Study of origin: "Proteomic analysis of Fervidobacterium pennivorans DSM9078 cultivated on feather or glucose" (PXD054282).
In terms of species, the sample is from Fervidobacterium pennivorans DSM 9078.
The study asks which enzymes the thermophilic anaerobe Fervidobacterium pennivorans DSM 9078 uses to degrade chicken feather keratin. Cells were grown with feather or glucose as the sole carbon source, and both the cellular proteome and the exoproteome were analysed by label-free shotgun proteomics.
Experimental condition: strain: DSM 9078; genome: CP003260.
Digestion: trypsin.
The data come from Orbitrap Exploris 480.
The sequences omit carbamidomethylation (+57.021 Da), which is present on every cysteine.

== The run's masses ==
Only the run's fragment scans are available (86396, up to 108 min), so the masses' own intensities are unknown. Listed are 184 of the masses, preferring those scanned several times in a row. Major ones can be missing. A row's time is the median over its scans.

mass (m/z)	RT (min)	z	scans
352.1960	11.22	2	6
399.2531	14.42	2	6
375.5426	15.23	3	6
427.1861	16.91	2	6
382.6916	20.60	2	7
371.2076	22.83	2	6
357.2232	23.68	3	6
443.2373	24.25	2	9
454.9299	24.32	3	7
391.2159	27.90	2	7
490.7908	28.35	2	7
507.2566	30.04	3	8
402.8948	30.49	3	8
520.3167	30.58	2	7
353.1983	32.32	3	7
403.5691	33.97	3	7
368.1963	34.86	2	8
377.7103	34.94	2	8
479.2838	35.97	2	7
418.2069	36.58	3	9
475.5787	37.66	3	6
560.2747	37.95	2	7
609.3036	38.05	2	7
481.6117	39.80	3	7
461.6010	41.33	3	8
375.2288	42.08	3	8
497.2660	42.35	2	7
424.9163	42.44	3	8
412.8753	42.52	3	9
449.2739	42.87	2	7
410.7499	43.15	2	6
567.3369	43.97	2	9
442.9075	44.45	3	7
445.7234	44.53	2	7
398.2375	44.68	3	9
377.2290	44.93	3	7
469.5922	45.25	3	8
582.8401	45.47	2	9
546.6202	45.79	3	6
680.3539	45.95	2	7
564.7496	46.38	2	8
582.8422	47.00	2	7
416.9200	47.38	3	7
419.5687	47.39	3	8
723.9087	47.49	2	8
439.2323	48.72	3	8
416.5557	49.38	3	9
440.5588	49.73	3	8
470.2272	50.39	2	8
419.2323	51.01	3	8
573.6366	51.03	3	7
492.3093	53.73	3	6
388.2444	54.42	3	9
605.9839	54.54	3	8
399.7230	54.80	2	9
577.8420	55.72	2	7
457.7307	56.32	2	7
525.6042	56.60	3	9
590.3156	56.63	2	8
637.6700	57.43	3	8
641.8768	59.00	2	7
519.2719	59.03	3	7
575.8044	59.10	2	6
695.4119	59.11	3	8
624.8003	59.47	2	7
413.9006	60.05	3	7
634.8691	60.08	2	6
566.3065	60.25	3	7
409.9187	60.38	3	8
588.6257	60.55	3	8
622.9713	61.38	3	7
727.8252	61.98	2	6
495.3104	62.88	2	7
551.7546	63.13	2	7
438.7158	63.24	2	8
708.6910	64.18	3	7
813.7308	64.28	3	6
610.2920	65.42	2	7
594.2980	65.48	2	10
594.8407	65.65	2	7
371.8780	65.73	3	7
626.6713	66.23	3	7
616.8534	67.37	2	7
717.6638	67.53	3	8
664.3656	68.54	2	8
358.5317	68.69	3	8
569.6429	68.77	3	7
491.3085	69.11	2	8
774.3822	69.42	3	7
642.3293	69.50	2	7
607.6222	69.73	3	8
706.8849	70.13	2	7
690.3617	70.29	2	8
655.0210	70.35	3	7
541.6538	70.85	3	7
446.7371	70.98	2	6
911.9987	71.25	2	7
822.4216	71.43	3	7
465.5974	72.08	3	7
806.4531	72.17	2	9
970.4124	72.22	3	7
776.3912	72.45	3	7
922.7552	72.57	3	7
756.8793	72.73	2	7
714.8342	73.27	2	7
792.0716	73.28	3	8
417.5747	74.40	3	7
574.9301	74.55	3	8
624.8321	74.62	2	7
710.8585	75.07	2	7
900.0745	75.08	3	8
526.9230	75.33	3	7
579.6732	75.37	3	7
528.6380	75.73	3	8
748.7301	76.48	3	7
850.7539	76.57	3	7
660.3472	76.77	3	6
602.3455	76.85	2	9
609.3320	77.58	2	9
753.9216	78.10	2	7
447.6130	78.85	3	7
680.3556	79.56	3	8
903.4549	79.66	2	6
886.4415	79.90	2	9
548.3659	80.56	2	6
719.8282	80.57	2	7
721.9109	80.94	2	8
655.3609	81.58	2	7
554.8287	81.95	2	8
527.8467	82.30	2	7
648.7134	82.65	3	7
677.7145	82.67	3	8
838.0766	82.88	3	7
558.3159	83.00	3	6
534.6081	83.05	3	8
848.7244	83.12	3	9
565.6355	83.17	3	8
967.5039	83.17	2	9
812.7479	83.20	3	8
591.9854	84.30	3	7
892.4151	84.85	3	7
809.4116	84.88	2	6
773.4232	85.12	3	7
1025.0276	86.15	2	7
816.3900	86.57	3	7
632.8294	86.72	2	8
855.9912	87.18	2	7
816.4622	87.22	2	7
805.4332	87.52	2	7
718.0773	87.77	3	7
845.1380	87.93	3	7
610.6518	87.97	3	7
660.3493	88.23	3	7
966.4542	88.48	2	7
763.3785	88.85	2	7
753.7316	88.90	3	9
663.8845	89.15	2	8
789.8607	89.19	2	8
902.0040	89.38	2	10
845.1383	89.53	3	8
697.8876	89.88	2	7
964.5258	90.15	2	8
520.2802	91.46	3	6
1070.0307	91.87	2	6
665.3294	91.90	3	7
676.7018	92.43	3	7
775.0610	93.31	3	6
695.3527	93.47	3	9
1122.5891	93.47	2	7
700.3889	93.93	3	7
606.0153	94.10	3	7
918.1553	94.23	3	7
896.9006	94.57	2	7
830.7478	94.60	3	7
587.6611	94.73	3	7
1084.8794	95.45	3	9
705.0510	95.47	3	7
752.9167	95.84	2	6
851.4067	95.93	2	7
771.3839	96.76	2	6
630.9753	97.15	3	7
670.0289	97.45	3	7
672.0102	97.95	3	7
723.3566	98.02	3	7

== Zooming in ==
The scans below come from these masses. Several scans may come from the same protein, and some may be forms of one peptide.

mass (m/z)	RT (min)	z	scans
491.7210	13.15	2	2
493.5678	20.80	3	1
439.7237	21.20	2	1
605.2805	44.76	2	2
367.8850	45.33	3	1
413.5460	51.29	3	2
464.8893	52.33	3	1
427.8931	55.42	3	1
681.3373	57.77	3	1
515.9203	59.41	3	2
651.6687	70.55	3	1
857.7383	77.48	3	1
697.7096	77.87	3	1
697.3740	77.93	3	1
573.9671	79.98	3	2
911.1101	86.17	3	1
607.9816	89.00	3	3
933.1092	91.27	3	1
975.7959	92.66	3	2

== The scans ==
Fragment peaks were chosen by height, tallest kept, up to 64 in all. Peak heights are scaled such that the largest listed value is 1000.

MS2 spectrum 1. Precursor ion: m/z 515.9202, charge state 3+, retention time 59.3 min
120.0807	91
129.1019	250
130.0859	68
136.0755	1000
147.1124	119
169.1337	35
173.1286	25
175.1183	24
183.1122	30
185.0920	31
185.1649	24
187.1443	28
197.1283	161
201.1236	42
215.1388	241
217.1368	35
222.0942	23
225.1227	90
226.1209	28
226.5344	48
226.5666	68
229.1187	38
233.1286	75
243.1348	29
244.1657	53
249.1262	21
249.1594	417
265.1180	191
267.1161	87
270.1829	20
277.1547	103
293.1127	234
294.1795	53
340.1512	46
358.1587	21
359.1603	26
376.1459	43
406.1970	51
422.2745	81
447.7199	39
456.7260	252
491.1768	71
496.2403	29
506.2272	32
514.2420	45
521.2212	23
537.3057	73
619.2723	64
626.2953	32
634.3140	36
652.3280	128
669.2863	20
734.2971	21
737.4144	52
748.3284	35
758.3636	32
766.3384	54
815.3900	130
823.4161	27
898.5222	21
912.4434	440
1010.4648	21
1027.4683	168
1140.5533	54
Sequence: LYEIDPYDDKFK, probability 0.99
Protein: sucrose-phosphate synthase (Ferpe_0508, H9UAV3)
Fragment matches:
- y1, 147.11
- y2, 294.18
- y3, 422.27
- y4, 537.31
- y5, 652.33
- y6, 815.39
- y7, 912.44
- y7^2, 456.73
- y8, 1027.47
- y8^2, 514.24
- y9, 1140.55
- b2, 277.15
- b3, 406.20
- b5, 634.31
- y1-18, 129.10
- y1-17, 130.09
- y7-18^2, 447.72
- y10-18^2, 626.30
- a2, 249.16
- internal-ID-28, 201.12
- internal-EI-28, 215.14
- internal-EI-18, 225.12
- internal-ID, 229.12
- internal-EI, 243.13
- internal-YE-28, 265.12
- internal-YE, 293.11
- internal-EID-18, 340.15
- internal-EID, 358.16
- internal-DPYD, 491.18
- internal-YEID, 521.22
- internal-PYDDK, 619.27
- internal-PYDDKF, 766.34
- immonium F, 120.08
- immonium Y, 136.08

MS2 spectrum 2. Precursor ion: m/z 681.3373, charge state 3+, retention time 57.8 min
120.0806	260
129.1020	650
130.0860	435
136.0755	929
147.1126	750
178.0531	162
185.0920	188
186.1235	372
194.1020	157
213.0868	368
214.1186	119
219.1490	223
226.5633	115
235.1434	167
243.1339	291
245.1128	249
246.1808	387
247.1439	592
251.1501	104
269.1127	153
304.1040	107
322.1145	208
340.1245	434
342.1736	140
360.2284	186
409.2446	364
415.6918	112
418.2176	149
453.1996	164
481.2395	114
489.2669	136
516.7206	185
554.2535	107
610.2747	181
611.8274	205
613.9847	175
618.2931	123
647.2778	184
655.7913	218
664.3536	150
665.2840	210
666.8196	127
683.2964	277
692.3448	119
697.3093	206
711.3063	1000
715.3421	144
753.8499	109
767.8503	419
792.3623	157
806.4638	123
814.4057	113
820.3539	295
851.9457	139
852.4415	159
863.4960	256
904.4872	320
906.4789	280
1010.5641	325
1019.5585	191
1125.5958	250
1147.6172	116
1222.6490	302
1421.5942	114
Sequence: DSHLTEHPDFGGQLVYVK, probability 0.99
Protein: sucrose-phosphate synthase (Ferpe_0508, H9UAV3)
Fragment matches:
- y1, 147.11
- y2, 246.18
- y3, 409.24
- y7, 806.46
- y8, 863.50
- y9, 1010.56
- y10, 1125.60
- y11, 1222.65
- y11^2, 611.83
- y15^2, 851.95
- y16^3, 613.98
- b3, 340.12
- b5, 554.25
- b6, 683.30
- b7, 820.35
- b9^2, 516.72
- b12^2, 647.28
- b13, 1421.59
- b13^2, 711.31
- b14^2, 767.85
- y1-18, 129.10
- y1-17, 130.09
- b3-18, 322.11
- b6-18, 665.28
- a7, 792.36
- internal-PD-28, 185.09
- internal-PD, 213.09
- internal-HL, 251.15
- internal-HLTE, 481.24
- immonium F, 120.08
- immonium Y, 136.08
- y15^2+i, 852.44

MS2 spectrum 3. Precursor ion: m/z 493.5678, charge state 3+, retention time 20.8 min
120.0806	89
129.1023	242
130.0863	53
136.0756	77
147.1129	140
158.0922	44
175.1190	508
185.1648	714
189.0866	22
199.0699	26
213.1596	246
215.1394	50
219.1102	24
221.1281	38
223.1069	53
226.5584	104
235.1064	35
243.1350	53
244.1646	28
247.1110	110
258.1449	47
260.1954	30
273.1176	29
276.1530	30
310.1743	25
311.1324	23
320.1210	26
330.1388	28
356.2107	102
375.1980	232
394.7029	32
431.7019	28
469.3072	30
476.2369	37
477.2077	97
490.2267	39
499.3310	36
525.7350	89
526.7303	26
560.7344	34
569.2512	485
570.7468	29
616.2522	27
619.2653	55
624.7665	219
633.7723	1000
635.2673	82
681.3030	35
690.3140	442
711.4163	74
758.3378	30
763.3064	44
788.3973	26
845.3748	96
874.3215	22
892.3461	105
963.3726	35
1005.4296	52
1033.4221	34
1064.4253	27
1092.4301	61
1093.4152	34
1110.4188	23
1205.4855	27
Sequence: VLESGMSREDAER, probability 0.99
Protein: sucrose-phosphate synthase (Ferpe_0508, H9UAV3)
Fragment matches:
- y1, 175.12
- y3, 375.20
- y4, 490.23
- y5, 619.27
- y7^2, 431.70
- y9^2, 525.74
- y10^2, 569.25
- y11^2, 633.77
- y12^2, 690.31
- b2, 213.16
- y1-17, 158.09
- y6-17, 758.34
- y7-17, 845.37
- y10-17^2, 560.73
- y11-18^2, 624.77
- y12-18^2, 681.30
- a2, 185.16
- internal-LE-28, 215.14
- internal-LE, 243.14

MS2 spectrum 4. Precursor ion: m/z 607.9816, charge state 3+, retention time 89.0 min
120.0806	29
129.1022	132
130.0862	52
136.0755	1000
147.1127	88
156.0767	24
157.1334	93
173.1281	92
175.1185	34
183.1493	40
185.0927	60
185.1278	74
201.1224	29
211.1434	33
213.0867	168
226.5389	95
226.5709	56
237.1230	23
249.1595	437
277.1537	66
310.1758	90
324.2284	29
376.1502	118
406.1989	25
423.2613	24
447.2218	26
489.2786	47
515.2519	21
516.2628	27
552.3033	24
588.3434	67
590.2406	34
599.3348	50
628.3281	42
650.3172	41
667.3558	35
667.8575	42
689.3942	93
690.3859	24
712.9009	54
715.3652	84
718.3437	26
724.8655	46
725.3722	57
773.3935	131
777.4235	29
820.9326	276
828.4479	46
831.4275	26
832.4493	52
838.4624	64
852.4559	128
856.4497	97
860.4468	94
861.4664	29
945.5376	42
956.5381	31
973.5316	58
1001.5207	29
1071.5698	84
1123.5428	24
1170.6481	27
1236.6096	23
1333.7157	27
Sequence: YLPDYVDKIYELYK, probability 0.99
Protein: sucrose-phosphate synthase (Ferpe_0508, H9UAV3)
Fragment matches:
- y1, 147.11
- y2, 310.18
- y3, 423.26
- y4, 552.30
- y5, 715.37
- y6, 828.45
- y7, 956.54
- y8, 1071.57
- y9, 1170.65
- y10, 1333.72
- y10^2, 667.36
- y11^2, 724.87
- y12^2, 773.39
- b2, 277.15
- y1-18, 129.10
- y1-17, 130.09
- y13-18^2, 820.93
- a2, 249.16
- internal-LP-28, 183.15
- internal-PD-28, 185.09
- internal-LP, 211.14
- internal-PD, 213.09
- internal-PDY, 376.15
- internal-IYE, 406.20
- internal-PDYVD, 590.24
- internal-PDYVDK, 718.34
- immonium Y, 136.08
- y10^2+i, 667.86
- y11^2+i, 725.37

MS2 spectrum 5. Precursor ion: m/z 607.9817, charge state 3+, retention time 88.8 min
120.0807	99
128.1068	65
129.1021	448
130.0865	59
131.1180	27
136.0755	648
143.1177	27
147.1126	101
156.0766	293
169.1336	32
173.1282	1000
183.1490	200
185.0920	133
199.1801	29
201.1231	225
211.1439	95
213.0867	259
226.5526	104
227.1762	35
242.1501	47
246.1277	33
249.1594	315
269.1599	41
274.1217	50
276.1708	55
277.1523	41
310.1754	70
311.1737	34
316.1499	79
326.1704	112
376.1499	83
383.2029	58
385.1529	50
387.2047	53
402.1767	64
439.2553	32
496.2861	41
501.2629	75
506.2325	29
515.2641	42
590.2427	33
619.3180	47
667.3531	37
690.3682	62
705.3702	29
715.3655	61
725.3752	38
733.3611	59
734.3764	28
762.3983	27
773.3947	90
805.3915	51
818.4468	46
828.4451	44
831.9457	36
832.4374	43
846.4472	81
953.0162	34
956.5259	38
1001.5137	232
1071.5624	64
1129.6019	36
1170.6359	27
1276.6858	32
The same precursor as scan 4 and at about the same time. Recurring here: scan 4's y1, y2, y5, y6, y8, y9, y10^2 and y12^2.
Sequence: YLPDYVDKIYELYK, probability 0.99
Protein: sucrose-phosphate synthase (Ferpe_0508, H9UAV3)
Fragment matches:
- y1, 147.11
- y2, 310.18
- y5, 715.37
- y6, 828.45
- y8, 1071.56
- y9, 1170.64
- y10^2, 667.35
- y12^2, 773.39
- b2, 277.15
- y1-18, 129.10
- y1-17, 130.09
- b6-18, 733.36
- a2, 249.16
- internal-LPD, 326.17
- internal-PDY, 376.15
- internal-PDYVD, 590.24
- immonium Y, 136.08

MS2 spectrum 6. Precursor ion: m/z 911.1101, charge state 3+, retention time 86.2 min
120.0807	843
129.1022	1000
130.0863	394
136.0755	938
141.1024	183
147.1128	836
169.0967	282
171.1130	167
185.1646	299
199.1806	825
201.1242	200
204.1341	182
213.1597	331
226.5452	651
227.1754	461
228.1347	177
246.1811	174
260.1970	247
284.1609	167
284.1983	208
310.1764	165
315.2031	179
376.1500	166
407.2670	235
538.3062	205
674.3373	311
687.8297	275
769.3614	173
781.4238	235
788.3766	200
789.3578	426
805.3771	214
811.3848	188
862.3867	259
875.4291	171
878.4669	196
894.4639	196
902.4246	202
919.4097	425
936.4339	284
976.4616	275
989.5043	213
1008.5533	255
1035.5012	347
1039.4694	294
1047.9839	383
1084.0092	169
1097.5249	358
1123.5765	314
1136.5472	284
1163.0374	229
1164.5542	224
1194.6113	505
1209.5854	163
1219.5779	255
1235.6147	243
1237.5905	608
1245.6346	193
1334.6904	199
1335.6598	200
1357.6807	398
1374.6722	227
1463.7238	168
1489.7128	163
Sequence: SEGRFPDFVTTHYADGGISGVMFLK, probability 0.99
Protein: sucrose-phosphate synthase (Ferpe_0508, H9UAV3)
Fragment matches:
- y1, 147.11
- y2, 260.20
- y3, 407.27
- y3^2, 204.13
- y4, 538.31
- y7, 781.42
- y10, 1008.55
- y11, 1123.58
- y12, 1194.61
- y13, 1357.68
- b6, 674.34
- b7, 789.36
- b8, 936.43
- b9, 1035.50
- b10, 1136.55
- b11, 1237.59
- b12^2, 687.83
- b13^2, 769.36
- b15^2, 862.39
- b17^2, 919.41
- b20^2, 1047.98
- b21^2, 1097.52
- b22^2, 1163.04
- y1-18, 129.10
- y1-17, 130.09
- b11-18, 1219.58
- b20-17^2, 1039.47
- a11, 1209.59
- internal-GI, 171.11
- internal-VT, 201.12
- internal-GGI, 228.13
- immonium F, 120.08
- immonium Y, 136.08

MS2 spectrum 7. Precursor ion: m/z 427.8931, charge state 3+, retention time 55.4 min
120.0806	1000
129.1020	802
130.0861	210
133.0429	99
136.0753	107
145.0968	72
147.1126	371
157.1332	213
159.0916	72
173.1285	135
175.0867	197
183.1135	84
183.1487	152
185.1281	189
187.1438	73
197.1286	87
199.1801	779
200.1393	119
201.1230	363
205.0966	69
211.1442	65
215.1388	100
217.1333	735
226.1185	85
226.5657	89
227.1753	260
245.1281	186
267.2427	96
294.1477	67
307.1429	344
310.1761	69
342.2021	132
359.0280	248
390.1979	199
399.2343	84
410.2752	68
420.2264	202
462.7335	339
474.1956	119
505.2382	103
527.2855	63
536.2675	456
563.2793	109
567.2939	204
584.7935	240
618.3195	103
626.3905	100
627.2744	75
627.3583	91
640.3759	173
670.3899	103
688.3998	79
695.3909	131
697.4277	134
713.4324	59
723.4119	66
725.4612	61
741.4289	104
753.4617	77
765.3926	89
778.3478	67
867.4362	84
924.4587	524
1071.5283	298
Sequence: IPFGGDKFLCK, probability 0.99
Protein: sucrose-phosphate synthase (Ferpe_0508, H9UAV3)
Fragment matches:
- y1, 147.11
- y2, 307.14
- y3, 420.23
- y4, 567.29
- y5, 695.39
- y7, 867.44
- y8, 924.46
- y8^2, 462.73
- y9, 1071.53
- y9^2, 536.27
- y10^2, 584.79
- y10^3, 390.20
- b2, 211.14
- y1-18, 129.10
- y1-17, 130.09
- a2, 183.15
- internal-PFGGD, 474.20
- immonium F, 120.08
- immonium C(cam), 133.04

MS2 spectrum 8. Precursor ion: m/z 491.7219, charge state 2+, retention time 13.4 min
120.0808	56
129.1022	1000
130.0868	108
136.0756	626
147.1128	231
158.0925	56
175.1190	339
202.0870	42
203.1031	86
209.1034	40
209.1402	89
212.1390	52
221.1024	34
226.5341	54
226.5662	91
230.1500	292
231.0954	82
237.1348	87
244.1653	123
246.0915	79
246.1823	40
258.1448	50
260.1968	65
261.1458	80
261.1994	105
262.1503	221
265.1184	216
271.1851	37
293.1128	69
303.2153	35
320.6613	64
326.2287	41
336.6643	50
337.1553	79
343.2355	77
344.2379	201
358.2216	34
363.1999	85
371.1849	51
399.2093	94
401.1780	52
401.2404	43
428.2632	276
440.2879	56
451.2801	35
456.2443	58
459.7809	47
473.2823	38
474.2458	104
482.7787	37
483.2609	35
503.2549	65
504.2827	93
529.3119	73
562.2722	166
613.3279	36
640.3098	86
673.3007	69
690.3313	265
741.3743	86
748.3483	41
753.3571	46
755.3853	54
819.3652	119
Sequence: YEQYSHR, probability 0.98
Protein: sucrose-phosphate synthase (Ferpe_0508, H9UAV3)
Fragment matches:
- y1, 175.12
- y3, 399.21
- y4, 562.27
- y5, 690.33
- y6, 819.37
- b2, 293.11
- y1-17, 158.09
- y5-17, 673.30
- y5-18^2, 336.66
- y5-17^2, 337.16
- a2, 265.12
- immonium Y, 136.08

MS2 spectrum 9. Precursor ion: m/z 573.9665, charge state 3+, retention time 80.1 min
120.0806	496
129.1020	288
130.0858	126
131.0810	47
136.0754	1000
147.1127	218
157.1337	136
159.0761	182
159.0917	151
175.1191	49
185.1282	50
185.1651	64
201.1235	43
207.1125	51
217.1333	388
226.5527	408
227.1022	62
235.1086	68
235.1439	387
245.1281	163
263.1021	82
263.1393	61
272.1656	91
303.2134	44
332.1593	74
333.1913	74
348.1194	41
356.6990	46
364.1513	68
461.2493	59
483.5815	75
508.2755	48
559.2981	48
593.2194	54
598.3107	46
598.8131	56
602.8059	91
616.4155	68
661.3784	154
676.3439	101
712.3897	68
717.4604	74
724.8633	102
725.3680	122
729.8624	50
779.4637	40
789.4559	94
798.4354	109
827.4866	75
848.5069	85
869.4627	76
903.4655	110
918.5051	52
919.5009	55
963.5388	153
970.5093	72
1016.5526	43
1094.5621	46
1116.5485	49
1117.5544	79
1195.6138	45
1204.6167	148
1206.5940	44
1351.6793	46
Sequence: TGIPFSFTAHSLGAWK, probability 0.99
Protein: sucrose-phosphate synthase (Ferpe_0508, H9UAV3)
Fragment matches:
- y1, 147.11
- y2, 333.19
- y4, 461.25
- y6, 661.38
- y7, 798.44
- y8, 869.46
- y9, 970.51
- y10^2, 559.30
- y11, 1204.62
- y11^2, 602.81
- y12, 1351.68
- y12^2, 676.34
- y13^2, 724.86
- y13^3, 483.58
- b2, 159.08
- b3, 272.17
- y1-18, 129.10
- y1-17, 130.09
- a2, 131.08
- internal-PFS, 332.16
- immonium F, 120.08
- immonium W, 159.09
- y13^2+i, 725.37
Likely also present: YVFDTMDMTSIIRK/3 at m/z 573.95, with b2 263.14, y2 303.21, y5 616.42, y6 717.46, y7 848.51, y9 1094.56, y10 1195.61

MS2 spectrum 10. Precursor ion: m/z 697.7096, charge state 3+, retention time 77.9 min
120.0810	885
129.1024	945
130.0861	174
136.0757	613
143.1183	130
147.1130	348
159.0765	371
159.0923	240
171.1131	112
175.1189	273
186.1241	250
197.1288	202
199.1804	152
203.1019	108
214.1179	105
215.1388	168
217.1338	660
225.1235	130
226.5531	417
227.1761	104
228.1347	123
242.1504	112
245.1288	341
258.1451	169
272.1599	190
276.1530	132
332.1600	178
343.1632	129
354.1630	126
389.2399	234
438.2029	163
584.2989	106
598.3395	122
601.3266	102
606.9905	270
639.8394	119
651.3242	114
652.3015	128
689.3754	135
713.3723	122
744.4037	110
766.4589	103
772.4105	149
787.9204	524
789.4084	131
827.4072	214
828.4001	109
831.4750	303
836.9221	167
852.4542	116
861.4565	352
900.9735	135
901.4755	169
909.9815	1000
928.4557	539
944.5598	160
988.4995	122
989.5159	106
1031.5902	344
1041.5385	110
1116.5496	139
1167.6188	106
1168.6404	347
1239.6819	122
Sequence: TGIPFSFTAHSLGAWKLEK picked at isotope +1, probability 0.99
Protein: sucrose-phosphate synthase (Ferpe_0508, H9UAV3)
Fragment matches:
- y1, 147.11
- y2, 276.15
- y3, 389.24
- y7, 831.48
- y8, 944.56
- y9, 1031.59
- y10, 1168.64
- y11, 1239.68
- y13^2, 744.40
- y14^2, 787.92
- y15^2, 861.46
- y16^2, 909.98
- y16^3, 606.99
- b2, 159.08
- b3, 272.16
- y1-18, 129.10
- y1-17, 130.09
- y2-18, 258.15
- y15-18^2, 852.45
- y16-18^2, 900.97
- y16-17^2, 901.48
- internal-GI-28, 143.12
- internal-GI, 171.11
- internal-PF-28, 217.13
- internal-LGA, 242.15
- internal-PF, 245.13
- internal-PFS, 332.16
- immonium F, 120.08
- immonium W, 159.09

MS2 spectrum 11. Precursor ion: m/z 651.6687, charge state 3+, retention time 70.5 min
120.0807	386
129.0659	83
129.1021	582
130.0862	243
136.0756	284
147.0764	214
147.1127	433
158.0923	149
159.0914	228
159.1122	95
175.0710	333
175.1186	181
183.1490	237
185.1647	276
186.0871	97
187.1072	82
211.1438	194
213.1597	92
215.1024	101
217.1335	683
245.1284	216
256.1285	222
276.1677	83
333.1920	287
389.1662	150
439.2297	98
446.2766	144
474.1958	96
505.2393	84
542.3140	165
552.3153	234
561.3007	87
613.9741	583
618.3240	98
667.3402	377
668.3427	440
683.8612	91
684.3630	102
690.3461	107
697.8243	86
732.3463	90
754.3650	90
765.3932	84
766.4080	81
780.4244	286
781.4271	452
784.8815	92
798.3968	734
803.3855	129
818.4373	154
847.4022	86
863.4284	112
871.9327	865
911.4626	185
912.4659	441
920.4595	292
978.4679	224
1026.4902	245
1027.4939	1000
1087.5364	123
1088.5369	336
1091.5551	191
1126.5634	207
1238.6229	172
Relative to scan 7, this peptide measures about 671.33 Da heavier. Recurring here: scan 7's b2 and y1. Moved by the same mass, divided by the ion's charge: that scan's y2 to 978.47 (y7 here), y3 to 1091.56 (y8 here), y4 to 1238.62 (y9 here), y8^2 to 798.40 (y13^2 here), y9^2 to 871.93 (y14^2 here).
Sequence: IPFGGDKFLCKEDLWK, probability 0.99
Protein: sucrose-phosphate synthase (Ferpe_0508, H9UAV3)
Fragment matches:
- y1, 147.11
- y2, 333.19
- y3, 446.28
- y4, 561.30
- y5, 690.35
- y6, 818.44
- y7, 978.47
- y8, 1091.56
- y9, 1238.62
- y10^2, 683.86
- y13^2, 798.40
- y14^2, 871.93
- y15^2, 920.46
- y15^3, 613.97
- b2, 211.14
- b13^2, 754.37
- y1-18, 129.10
- y1-17, 130.09
- a2, 183.15
- internal-PFGGD, 474.20
- immonium F, 120.08
- immonium W, 159.09
- y10^2+i, 684.36
Likely also present: SSVDMIDLYTR/2 at m/z 650.32, with b2 175.07, y1 175.12, y2 276.17, b4 389.17, y3 439.23, y4 552.32, y5 667.34, y6 780.42, y7 911.46, y8 1026.49

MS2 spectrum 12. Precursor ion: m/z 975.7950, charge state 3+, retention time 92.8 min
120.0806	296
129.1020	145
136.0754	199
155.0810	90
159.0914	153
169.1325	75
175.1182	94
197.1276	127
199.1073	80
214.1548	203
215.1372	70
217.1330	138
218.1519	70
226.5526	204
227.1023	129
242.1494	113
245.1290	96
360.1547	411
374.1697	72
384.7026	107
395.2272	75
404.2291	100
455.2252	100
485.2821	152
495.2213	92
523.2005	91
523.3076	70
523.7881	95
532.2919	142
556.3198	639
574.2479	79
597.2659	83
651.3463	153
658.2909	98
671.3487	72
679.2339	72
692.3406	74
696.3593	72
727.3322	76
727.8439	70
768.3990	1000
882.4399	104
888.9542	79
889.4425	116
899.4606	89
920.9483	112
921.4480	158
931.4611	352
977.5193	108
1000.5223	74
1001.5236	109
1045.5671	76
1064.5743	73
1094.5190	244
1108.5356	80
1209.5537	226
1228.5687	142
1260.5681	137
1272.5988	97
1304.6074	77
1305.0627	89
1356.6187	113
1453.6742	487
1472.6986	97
Sequence: QIIDKDWPEFAEPFDYYPDAPNVR, probability 0.99
Protein: sucrose-phosphate synthase (Ferpe_0508, H9UAV3)
Fragment matches:
- y1, 175.12
- y4, 485.28
- y5, 556.32
- y6, 671.35
- y7, 768.40
- y7^2, 384.70
- y8, 931.46
- y9, 1094.52
- y10, 1209.55
- y11, 1356.62
- y12, 1453.67
- y12^2, 727.33
- y20^2, 1228.57
- b2, 242.15
- b7, 899.46
- b12, 1472.70
- b6-17, 696.36
- b7-17, 882.44
- b9-17, 1108.54
- b12-18^2, 727.84
- b21-18^2, 1260.57
- a2, 214.15
- internal-PE-28, 199.11
- internal-PF-28, 217.13
- internal-PE, 227.10
- internal-PF, 245.13
- internal-PFD, 360.15
- internal-PEF, 374.17
- internal-PDAPN, 495.22
- internal-PEFAE, 574.25
- immonium F, 120.08
- immonium Y, 136.08
- immonium W, 159.09

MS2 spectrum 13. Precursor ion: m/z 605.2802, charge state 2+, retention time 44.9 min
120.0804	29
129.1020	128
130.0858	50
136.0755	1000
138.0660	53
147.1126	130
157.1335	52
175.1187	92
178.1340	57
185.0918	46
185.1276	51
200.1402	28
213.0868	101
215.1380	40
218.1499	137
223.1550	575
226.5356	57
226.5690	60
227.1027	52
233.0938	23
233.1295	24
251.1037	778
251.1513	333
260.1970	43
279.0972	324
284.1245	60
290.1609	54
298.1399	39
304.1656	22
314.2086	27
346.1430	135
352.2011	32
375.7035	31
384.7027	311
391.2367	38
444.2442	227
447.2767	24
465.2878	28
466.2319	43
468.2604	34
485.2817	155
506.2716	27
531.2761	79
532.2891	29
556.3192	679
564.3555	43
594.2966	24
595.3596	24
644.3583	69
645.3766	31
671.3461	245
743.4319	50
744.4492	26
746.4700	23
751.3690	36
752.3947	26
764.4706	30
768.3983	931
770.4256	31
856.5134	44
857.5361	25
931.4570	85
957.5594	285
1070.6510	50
Compared with scan 12, the neutral mass is about 1715.82 Da lighter. Shared peaks include scan 12's y1, y4, y5, y6, y7, y7^2 and y8.
Sequence: DYYPDAPNVR, probability 0.99
Protein: sucrose-phosphate synthase (Ferpe_0508, H9UAV3)
Fragment matches:
- y1, 175.12
- y4, 485.28
- y5, 556.32
- y6, 671.35
- y7, 768.40
- y7^2, 384.70
- y8, 931.46
- y8^2, 466.23
- b2, 279.10
- y4-17, 468.26
- y7-17, 751.37
- a2, 251.10
- internal-PD-28, 185.09
- internal-PD, 213.09
- internal-PDA, 284.12
- immonium Y, 136.08

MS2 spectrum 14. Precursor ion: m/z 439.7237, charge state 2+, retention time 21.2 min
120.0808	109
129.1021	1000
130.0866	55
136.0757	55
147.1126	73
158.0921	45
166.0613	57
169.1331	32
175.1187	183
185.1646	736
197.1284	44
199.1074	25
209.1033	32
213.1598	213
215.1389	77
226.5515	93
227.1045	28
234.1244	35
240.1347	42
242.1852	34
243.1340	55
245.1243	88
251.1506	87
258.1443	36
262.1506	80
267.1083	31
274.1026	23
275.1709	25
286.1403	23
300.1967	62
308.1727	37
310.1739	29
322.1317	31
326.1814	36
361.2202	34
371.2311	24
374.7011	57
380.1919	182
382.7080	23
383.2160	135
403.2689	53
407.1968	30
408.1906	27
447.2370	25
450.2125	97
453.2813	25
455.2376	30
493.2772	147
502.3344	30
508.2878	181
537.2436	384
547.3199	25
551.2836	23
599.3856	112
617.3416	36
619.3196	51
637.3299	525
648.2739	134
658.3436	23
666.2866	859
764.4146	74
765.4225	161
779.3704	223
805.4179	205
Sequence: VLESGMSR, probability 0.99
Protein: sucrose-phosphate synthase (Ferpe_0508, H9UAV3)
Fragment matches:
- y1, 175.12
- y2, 262.15
- y4, 450.21
- y5, 537.24
- y6, 666.29
- y7, 779.37
- b2, 213.16
- y1-17, 158.09
- y2-17, 245.12
- y6-18, 648.27
- a2, 185.16
- internal-LE-28, 215.14
- internal-LE, 243.13
- internal-ESG, 274.10
Likely also present: IHELPEPVKQK/3 at m/z 439.92, with y1 147.11, b2 251.15, y2 275.17, b3 380.19, y3 403.27, b4 493.28, y4 502.33, y5 599.39

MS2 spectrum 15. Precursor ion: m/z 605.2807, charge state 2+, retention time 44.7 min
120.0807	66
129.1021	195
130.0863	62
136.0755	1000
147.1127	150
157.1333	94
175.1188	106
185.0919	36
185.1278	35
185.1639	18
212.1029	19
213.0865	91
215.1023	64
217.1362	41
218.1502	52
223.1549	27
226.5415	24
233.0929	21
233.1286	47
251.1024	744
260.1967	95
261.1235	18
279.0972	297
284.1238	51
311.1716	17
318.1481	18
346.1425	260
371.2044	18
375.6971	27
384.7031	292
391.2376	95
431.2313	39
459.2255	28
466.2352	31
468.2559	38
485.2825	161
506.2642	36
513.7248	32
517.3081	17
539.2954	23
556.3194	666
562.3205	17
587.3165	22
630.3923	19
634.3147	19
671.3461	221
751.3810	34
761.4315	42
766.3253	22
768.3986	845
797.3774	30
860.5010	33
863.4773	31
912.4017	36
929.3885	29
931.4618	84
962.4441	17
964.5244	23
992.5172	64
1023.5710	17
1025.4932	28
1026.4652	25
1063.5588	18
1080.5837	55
Same precursor as scan 13 and at about the same time. Recurring here: that scan's y1, y4, y5, y6, y7, y7^2, y8 and y8^2.
Sequence: DYYPDAPNVR, probability 0.99
Protein: sucrose-phosphate synthase (Ferpe_0508, H9UAV3)
Fragment matches:
- y1, 175.12
- y4, 485.28
- y5, 556.32
- y6, 671.35
- y7, 768.40
- y7^2, 384.70
- y8, 931.46
- y8^2, 466.24
- b2, 279.10
- y3-17, 371.20
- y4-17, 468.26
- y5-17, 539.30
- y7-18^2, 375.70
- a2, 251.10
- internal-PD-28, 185.09
- internal-PN, 212.10
- internal-PD, 213.09
- internal-YP-28, 233.13
- internal-YP, 261.12
- internal-PDA, 284.12
- internal-PNV, 311.17
- immonium Y, 136.08

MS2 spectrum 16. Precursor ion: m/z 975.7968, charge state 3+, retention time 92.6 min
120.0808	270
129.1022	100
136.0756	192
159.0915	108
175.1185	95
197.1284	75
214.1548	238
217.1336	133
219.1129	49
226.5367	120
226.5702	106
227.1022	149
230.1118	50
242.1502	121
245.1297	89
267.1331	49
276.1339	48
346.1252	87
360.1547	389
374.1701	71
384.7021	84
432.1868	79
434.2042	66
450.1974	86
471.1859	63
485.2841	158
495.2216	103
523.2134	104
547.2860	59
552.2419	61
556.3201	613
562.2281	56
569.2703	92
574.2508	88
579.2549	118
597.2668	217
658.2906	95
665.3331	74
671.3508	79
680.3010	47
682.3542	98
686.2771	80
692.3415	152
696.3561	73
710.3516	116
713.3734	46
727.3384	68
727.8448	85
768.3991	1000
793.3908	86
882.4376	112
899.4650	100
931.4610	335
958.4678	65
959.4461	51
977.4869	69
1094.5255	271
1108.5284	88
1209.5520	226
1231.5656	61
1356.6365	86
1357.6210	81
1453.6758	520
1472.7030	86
Same precursor as scan 12 and at about the same time. The peaks in common include scan 12's y7, y7^2, y8, y9, y10, y11, y12 and y12^2.
Sequence: QIIDKDWPEFAEPFDYYPDAPNVR, probability 0.99
Protein: sucrose-phosphate synthase (Ferpe_0508, H9UAV3)
Fragment matches:
- y1, 175.12
- y4, 485.28
- y5, 556.32
- y6, 671.35
- y7, 768.40
- y7^2, 384.70
- y8, 931.46
- y9, 1094.53
- y10, 1209.55
- y11, 1356.64
- y12, 1453.68
- y12^2, 727.34
- b2, 242.15
- b6, 713.37
- b7, 899.47
- b12, 1472.70
- b6-17, 696.36
- b7-17, 882.44
- b9-17, 1108.53
- b12-18^2, 727.84
- a2, 214.15
- internal-PF-28, 217.13
- internal-FA, 219.11
- internal-PE, 227.10
- internal-PF, 245.13
- internal-PFD, 360.15
- internal-PEF, 374.17
- internal-PDAPN, 495.22
- internal-PEFAE, 574.25
- internal-PFDYY, 686.28
- immonium F, 120.08
- immonium Y, 136.08
- immonium W, 159.09

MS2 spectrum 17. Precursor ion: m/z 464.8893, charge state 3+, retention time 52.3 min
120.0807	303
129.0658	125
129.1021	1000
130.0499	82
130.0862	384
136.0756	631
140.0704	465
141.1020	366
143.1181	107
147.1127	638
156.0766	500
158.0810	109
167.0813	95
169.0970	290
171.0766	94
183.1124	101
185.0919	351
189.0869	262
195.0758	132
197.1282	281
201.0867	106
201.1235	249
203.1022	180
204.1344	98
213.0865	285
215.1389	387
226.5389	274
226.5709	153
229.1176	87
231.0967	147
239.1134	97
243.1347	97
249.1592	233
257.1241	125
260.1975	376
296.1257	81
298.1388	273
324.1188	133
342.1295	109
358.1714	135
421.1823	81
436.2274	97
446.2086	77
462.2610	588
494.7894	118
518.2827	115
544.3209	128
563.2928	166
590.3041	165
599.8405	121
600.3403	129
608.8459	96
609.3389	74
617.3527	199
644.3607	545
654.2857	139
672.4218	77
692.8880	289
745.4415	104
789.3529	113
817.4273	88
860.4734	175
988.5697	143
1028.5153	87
Sequence: SEGRFPDFVTTH, probability 0.55
Protein: sucrose-phosphate synthase (Ferpe_0508, H9UAV3), if the peptide is right
Fragment matches:
- y1, 156.08
- y2, 257.12
- y2^2, 129.07
- y3, 358.17
- b7, 789.35
- y2-18, 239.11
- a2, 189.09
- immonium F, 120.08

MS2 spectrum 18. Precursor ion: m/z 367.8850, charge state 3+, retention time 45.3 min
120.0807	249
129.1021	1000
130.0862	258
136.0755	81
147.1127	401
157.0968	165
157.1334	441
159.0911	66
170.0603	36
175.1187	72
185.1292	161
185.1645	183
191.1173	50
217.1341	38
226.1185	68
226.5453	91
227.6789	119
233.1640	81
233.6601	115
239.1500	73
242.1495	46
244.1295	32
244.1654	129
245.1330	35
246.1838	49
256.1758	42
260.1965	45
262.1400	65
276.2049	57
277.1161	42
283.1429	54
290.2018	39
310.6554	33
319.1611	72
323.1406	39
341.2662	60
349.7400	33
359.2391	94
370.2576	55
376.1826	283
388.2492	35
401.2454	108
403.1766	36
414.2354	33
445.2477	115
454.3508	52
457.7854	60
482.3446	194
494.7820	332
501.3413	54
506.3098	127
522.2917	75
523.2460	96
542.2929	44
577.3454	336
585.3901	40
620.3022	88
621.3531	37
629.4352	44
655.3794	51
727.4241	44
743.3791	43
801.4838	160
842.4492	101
Sequence: IVRIPFGGDK, probability 0.99
Protein: sucrose-phosphate synthase (Ferpe_0508, H9UAV3)
Fragment matches:
- y1, 147.11
- y2, 262.14
- y3, 319.16
- y4, 376.18
- y5, 523.25
- y6, 620.30
- y6^2, 310.66
- y7^3, 245.13
- y8^2, 445.25
- y9^2, 494.78
- b4, 482.34
- b5^2, 290.20
- y1-18, 129.10
- y1-17, 130.09
- y2-18, 244.13
- b4-17^2, 233.16
- a2, 185.16
- a3, 341.27
- a4, 454.35
- immonium F, 120.08

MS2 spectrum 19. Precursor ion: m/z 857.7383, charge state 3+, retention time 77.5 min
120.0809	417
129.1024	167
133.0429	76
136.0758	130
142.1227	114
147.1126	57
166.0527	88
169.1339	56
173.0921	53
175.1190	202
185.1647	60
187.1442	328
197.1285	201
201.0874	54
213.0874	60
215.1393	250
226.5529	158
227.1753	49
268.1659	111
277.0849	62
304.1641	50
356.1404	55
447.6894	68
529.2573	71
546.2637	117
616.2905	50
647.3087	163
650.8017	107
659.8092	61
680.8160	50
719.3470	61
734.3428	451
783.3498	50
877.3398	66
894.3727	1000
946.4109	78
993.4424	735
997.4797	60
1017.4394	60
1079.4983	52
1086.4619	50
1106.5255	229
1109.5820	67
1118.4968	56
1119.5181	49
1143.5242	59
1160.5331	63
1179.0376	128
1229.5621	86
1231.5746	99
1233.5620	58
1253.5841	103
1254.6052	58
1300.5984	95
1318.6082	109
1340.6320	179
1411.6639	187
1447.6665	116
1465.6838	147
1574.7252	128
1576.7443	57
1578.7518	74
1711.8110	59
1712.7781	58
Sequence: ITAENLSMHYASFIVCSTNQER, probability 0.99
Protein: sucrose-phosphate synthase (Ferpe_0508, H9UAV3)
Fragment matches:
- y1, 175.12
- y2, 304.16
- y4, 546.26
- y5, 647.31
- y6, 734.34
- y7, 894.37
- y7^2, 447.69
- y8, 993.44
- y9, 1106.53
- y10, 1253.58
- y11, 1340.63
- y12, 1411.66
- y13, 1574.73
- y14, 1711.81
- y19^2, 1143.52
- y20^2, 1179.04
- y21^2, 1229.56
- b2, 215.14
- b5, 529.26
- b9, 997.48
- b10, 1160.53
- b11, 1231.57
- b11^2, 616.29
- b12, 1318.61
- b12^2, 659.81
- b13, 1465.68
- b14, 1578.75
- y7-17, 877.34
- b2-18, 197.13
- b3-18, 268.17
- b12-18, 1300.60
- b12-18^2, 650.80
- b13-18, 1447.67
- a2, 187.14
- internal-TA, 173.09
- internal-AE, 201.09
- internal-SMH, 356.14
- immonium F, 120.08
- immonium C(cam), 133.04
- immonium Y, 136.08

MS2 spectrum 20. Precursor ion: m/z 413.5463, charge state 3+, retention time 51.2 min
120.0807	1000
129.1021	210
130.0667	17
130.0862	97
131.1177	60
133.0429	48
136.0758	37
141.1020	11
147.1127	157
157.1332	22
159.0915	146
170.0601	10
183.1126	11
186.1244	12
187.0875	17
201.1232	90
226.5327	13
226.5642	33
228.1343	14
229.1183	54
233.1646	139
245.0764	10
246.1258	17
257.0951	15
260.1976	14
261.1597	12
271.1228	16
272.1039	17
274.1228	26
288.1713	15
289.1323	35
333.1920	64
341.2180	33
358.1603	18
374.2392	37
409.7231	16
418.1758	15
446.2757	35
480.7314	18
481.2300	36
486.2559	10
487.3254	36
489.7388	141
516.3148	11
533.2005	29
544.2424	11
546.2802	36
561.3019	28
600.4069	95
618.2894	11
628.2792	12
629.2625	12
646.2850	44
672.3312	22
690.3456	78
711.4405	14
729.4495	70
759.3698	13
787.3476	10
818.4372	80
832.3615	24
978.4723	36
Relative to scan 11, the neutral mass is about 714.37 Da lighter. The peaks in common include that scan's y1, y2, y3, y4, y5, y6 and y7.
Sequence: FLCKEDLWK, probability 0.99
Protein: sucrose-phosphate synthase (Ferpe_0508, H9UAV3)
Fragment matches:
- y1, 147.11
- y2, 333.19
- y3, 446.28
- y4, 561.30
- y5, 690.35
- y6, 818.44
- y6^2, 409.72
- y7, 978.47
- y7^2, 489.74
- y8^2, 546.28
- b2, 261.16
- y1-18, 129.10
- y1-17, 130.09
- y5-18, 672.33
- y7-18^2, 480.73
- y7-17^2, 481.23
- a2, 233.16
- internal-DL-28, 201.12
- internal-DL, 229.12
- internal-ED, 245.08
- internal-LC-28, 246.13
- internal-LC, 274.12
- internal-CK, 289.13
- internal-EDL, 358.16
- internal-CKE, 418.18
- internal-KEDL, 486.26
- internal-CKED, 533.20
- internal-EDLW, 544.24
- immonium F, 120.08
- immonium C(cam), 133.04
- immonium W, 159.09

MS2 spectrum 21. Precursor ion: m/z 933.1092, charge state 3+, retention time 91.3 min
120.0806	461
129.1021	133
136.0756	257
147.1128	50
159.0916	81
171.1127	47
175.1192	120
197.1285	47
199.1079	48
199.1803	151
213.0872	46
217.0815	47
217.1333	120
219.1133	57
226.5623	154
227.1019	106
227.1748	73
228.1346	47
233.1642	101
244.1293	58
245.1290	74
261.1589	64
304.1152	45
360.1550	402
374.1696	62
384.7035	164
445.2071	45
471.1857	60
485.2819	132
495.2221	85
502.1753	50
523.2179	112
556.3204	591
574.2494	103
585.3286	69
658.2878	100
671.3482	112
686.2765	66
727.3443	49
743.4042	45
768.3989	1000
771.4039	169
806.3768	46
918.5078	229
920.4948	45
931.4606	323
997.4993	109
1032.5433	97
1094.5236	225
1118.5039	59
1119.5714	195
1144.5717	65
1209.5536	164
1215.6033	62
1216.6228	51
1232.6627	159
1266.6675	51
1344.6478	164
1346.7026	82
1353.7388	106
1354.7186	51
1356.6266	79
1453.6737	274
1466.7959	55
Relative to scan 12, the neutral mass is about 128.06 Da lighter. The peaks in common include scan 12's y7, y7^2, y8, y9, y10, y11, y12 and y12^2. Moved by the same mass: scan 12's b7 to 771.40 (b6 here), b12 to 1344.65 (b11 here).
Sequence: IIDKDWPEFAEPFDYYPDAPNVR, probability 0.99
Protein: sucrose-phosphate synthase (Ferpe_0508, H9UAV3)
Fragment matches:
- y1, 175.12
- y4, 485.28
- y5, 556.32
- y6, 671.35
- y7, 768.40
- y7^2, 384.70
- y8, 931.46
- y9, 1094.52
- y10, 1209.55
- y11, 1356.63
- y12, 1453.67
- y12^2, 727.34
- b2, 227.17
- b5, 585.33
- b6, 771.40
- b8, 997.50
- b9, 1144.57
- b10, 1215.60
- b11, 1344.65
- a2, 199.18
- a6, 743.40
- internal-PE-28, 199.11
- internal-PD, 213.09
- internal-PF-28, 217.13
- internal-FA, 219.11
- internal-PE, 227.10
- internal-DK, 244.13
- internal-PF, 245.13
- internal-PFD, 360.16
- internal-PEF, 374.17
- internal-PEFA, 445.21
- internal-PDAPN, 495.22
- internal-PFDY, 523.22
- internal-PEFAE, 574.25
- immonium F, 120.08
- immonium Y, 136.08
- immonium W, 159.09

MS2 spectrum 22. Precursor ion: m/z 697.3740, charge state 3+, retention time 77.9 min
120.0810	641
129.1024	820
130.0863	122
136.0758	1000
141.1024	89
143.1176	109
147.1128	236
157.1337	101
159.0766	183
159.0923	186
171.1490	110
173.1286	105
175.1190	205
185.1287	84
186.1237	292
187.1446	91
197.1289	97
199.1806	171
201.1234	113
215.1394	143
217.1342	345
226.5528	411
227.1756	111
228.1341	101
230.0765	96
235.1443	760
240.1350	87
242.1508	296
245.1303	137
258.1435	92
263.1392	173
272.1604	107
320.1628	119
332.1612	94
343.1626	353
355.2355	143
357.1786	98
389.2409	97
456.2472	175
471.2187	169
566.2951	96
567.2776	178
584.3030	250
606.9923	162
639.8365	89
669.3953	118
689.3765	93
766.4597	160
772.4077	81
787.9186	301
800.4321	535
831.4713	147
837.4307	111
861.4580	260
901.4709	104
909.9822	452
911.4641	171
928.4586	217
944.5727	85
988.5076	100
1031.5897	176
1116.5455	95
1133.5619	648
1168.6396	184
Relative to scan 9, the neutral mass is about 370.22 Da heavier. Recurring here: scan 9's b2, b3 and y1. Shifted by that mass, divided by the ion's charge: scan 9's y4 to 831.47 (y7 here), y6 to 1031.59 (y9 here), y7 to 1168.64 (y10 here), y11^2 to 787.92 (y14^2 here), y12^2 to 861.46 (y15^2 here).
Sequence: TGIPFSFTAHSLGAWKLEK, probability 0.99
Protein: sucrose-phosphate synthase (Ferpe_0508, H9UAV3)
Fragment matches:
- y1, 147.11
- y3, 389.24
- y7, 831.47
- y9, 1031.59
- y10, 1168.64
- y14^2, 787.92
- y15^2, 861.46
- y16^2, 909.98
- y16^3, 606.99
- b2, 159.08
- b3, 272.16
- y1-18, 129.10
- y1-17, 130.09
- y2-18, 258.14
- y16-17^2, 901.47
- internal-LGA, 242.15
- internal-FTA, 320.16
- internal-PFS, 332.16
- immonium F, 120.08
- immonium W, 159.09

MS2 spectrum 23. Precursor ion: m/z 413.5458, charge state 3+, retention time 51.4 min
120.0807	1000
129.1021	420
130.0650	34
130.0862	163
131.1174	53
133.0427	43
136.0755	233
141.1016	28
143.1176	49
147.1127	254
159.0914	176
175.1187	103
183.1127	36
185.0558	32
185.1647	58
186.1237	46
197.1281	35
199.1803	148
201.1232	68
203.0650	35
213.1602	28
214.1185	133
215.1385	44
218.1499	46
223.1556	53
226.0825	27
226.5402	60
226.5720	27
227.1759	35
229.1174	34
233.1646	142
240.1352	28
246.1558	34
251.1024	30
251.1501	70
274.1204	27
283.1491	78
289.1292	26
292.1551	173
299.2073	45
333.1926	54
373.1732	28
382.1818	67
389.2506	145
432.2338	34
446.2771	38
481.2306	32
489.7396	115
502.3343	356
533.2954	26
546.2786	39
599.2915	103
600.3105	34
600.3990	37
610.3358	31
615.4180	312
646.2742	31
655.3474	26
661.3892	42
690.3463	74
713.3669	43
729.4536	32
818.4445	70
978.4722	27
Same precursor as scan 20 and at about the same time. The peaks in common include scan 20's y1, y2, y3, y5, y6, y7, y7^2 and y8^2.
Sequence: FLCKEDLWK, probability 0.99
Protein: sucrose-phosphate synthase (Ferpe_0508, H9UAV3)
Fragment matches:
- y1, 147.11
- y2, 333.19
- y3, 446.28
- y5, 690.35
- y6, 818.44
- y7, 978.47
- y7^2, 489.74
- y8^2, 546.28
- y1-18, 129.10
- y1-17, 130.09
- y7-17^2, 481.23
- a2, 233.16
- internal-KED, 373.17
- immonium F, 120.08
- immonium C(cam), 133.04
- immonium W, 159.09

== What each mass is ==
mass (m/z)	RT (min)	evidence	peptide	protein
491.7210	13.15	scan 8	YEQYSHR	sucrose-phosphate synthase (H9UAV3)
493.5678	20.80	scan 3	VLESGMSREDAER	sucrose-phosphate synthase (H9UAV3)
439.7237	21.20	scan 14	VLESGMSR	sucrose-phosphate synthase (H9UAV3)
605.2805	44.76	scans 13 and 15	DYYPDAPNVR	sucrose-phosphate synthase (H9UAV3)
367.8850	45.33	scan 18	IVRIPFGGDK	sucrose-phosphate synthase (H9UAV3)
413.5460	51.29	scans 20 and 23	FLCKEDLWK	sucrose-phosphate synthase (H9UAV3)
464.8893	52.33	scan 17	SEGRFPDFVTTH (uncertain)	sucrose-phosphate synthase (H9UAV3), if the peptide is right
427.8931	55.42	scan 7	IPFGGDKFLCK	sucrose-phosphate synthase (H9UAV3)
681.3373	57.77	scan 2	DSHLTEHPDFGGQLVYVK	sucrose-phosphate synthase (H9UAV3)
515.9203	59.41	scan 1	LYEIDPYDDKFK	sucrose-phosphate synthase (H9UAV3)
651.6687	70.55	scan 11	IPFGGDKFLCKEDLWK	sucrose-phosphate synthase (H9UAV3)
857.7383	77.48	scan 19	ITAENLSMHYASFIVCSTNQER	sucrose-phosphate synthase (H9UAV3)
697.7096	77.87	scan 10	TGIPFSFTAHSLGAWKLEK picked at isotope +1	sucrose-phosphate synthase (H9UAV3)
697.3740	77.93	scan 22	TGIPFSFTAHSLGAWKLEK	sucrose-phosphate synthase (H9UAV3)
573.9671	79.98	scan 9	TGIPFSFTAHSLGAWK	sucrose-phosphate synthase (H9UAV3)
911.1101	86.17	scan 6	SEGRFPDFVTTHYADGGISGVMFLK	sucrose-phosphate synthase (H9UAV3)
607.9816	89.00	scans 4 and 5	YLPDYVDKIYELYK	sucrose-phosphate synthase (H9UAV3)
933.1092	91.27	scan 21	IIDKDWPEFAEPFDYYPDAPNVR	sucrose-phosphate synthase (H9UAV3)
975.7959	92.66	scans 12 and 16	QIIDKDWPEFAEPFDYYPDAPNVR	sucrose-phosphate synthase (H9UAV3)

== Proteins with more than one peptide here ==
- Scans 1, 2, 3, 4, 5, 6, 7, 8, 9, 10, 11, 12, 13, 14, 15, 16, 18, 19, 20, 21, 22 and 23: 17 peptides of sucrose-phosphate synthase (Ferpe_0508, H9UAV3). These scans cover residues 23-40, 59-140, 142-173 and 181-221 of its 475 residues. Scan 17 may belong here too.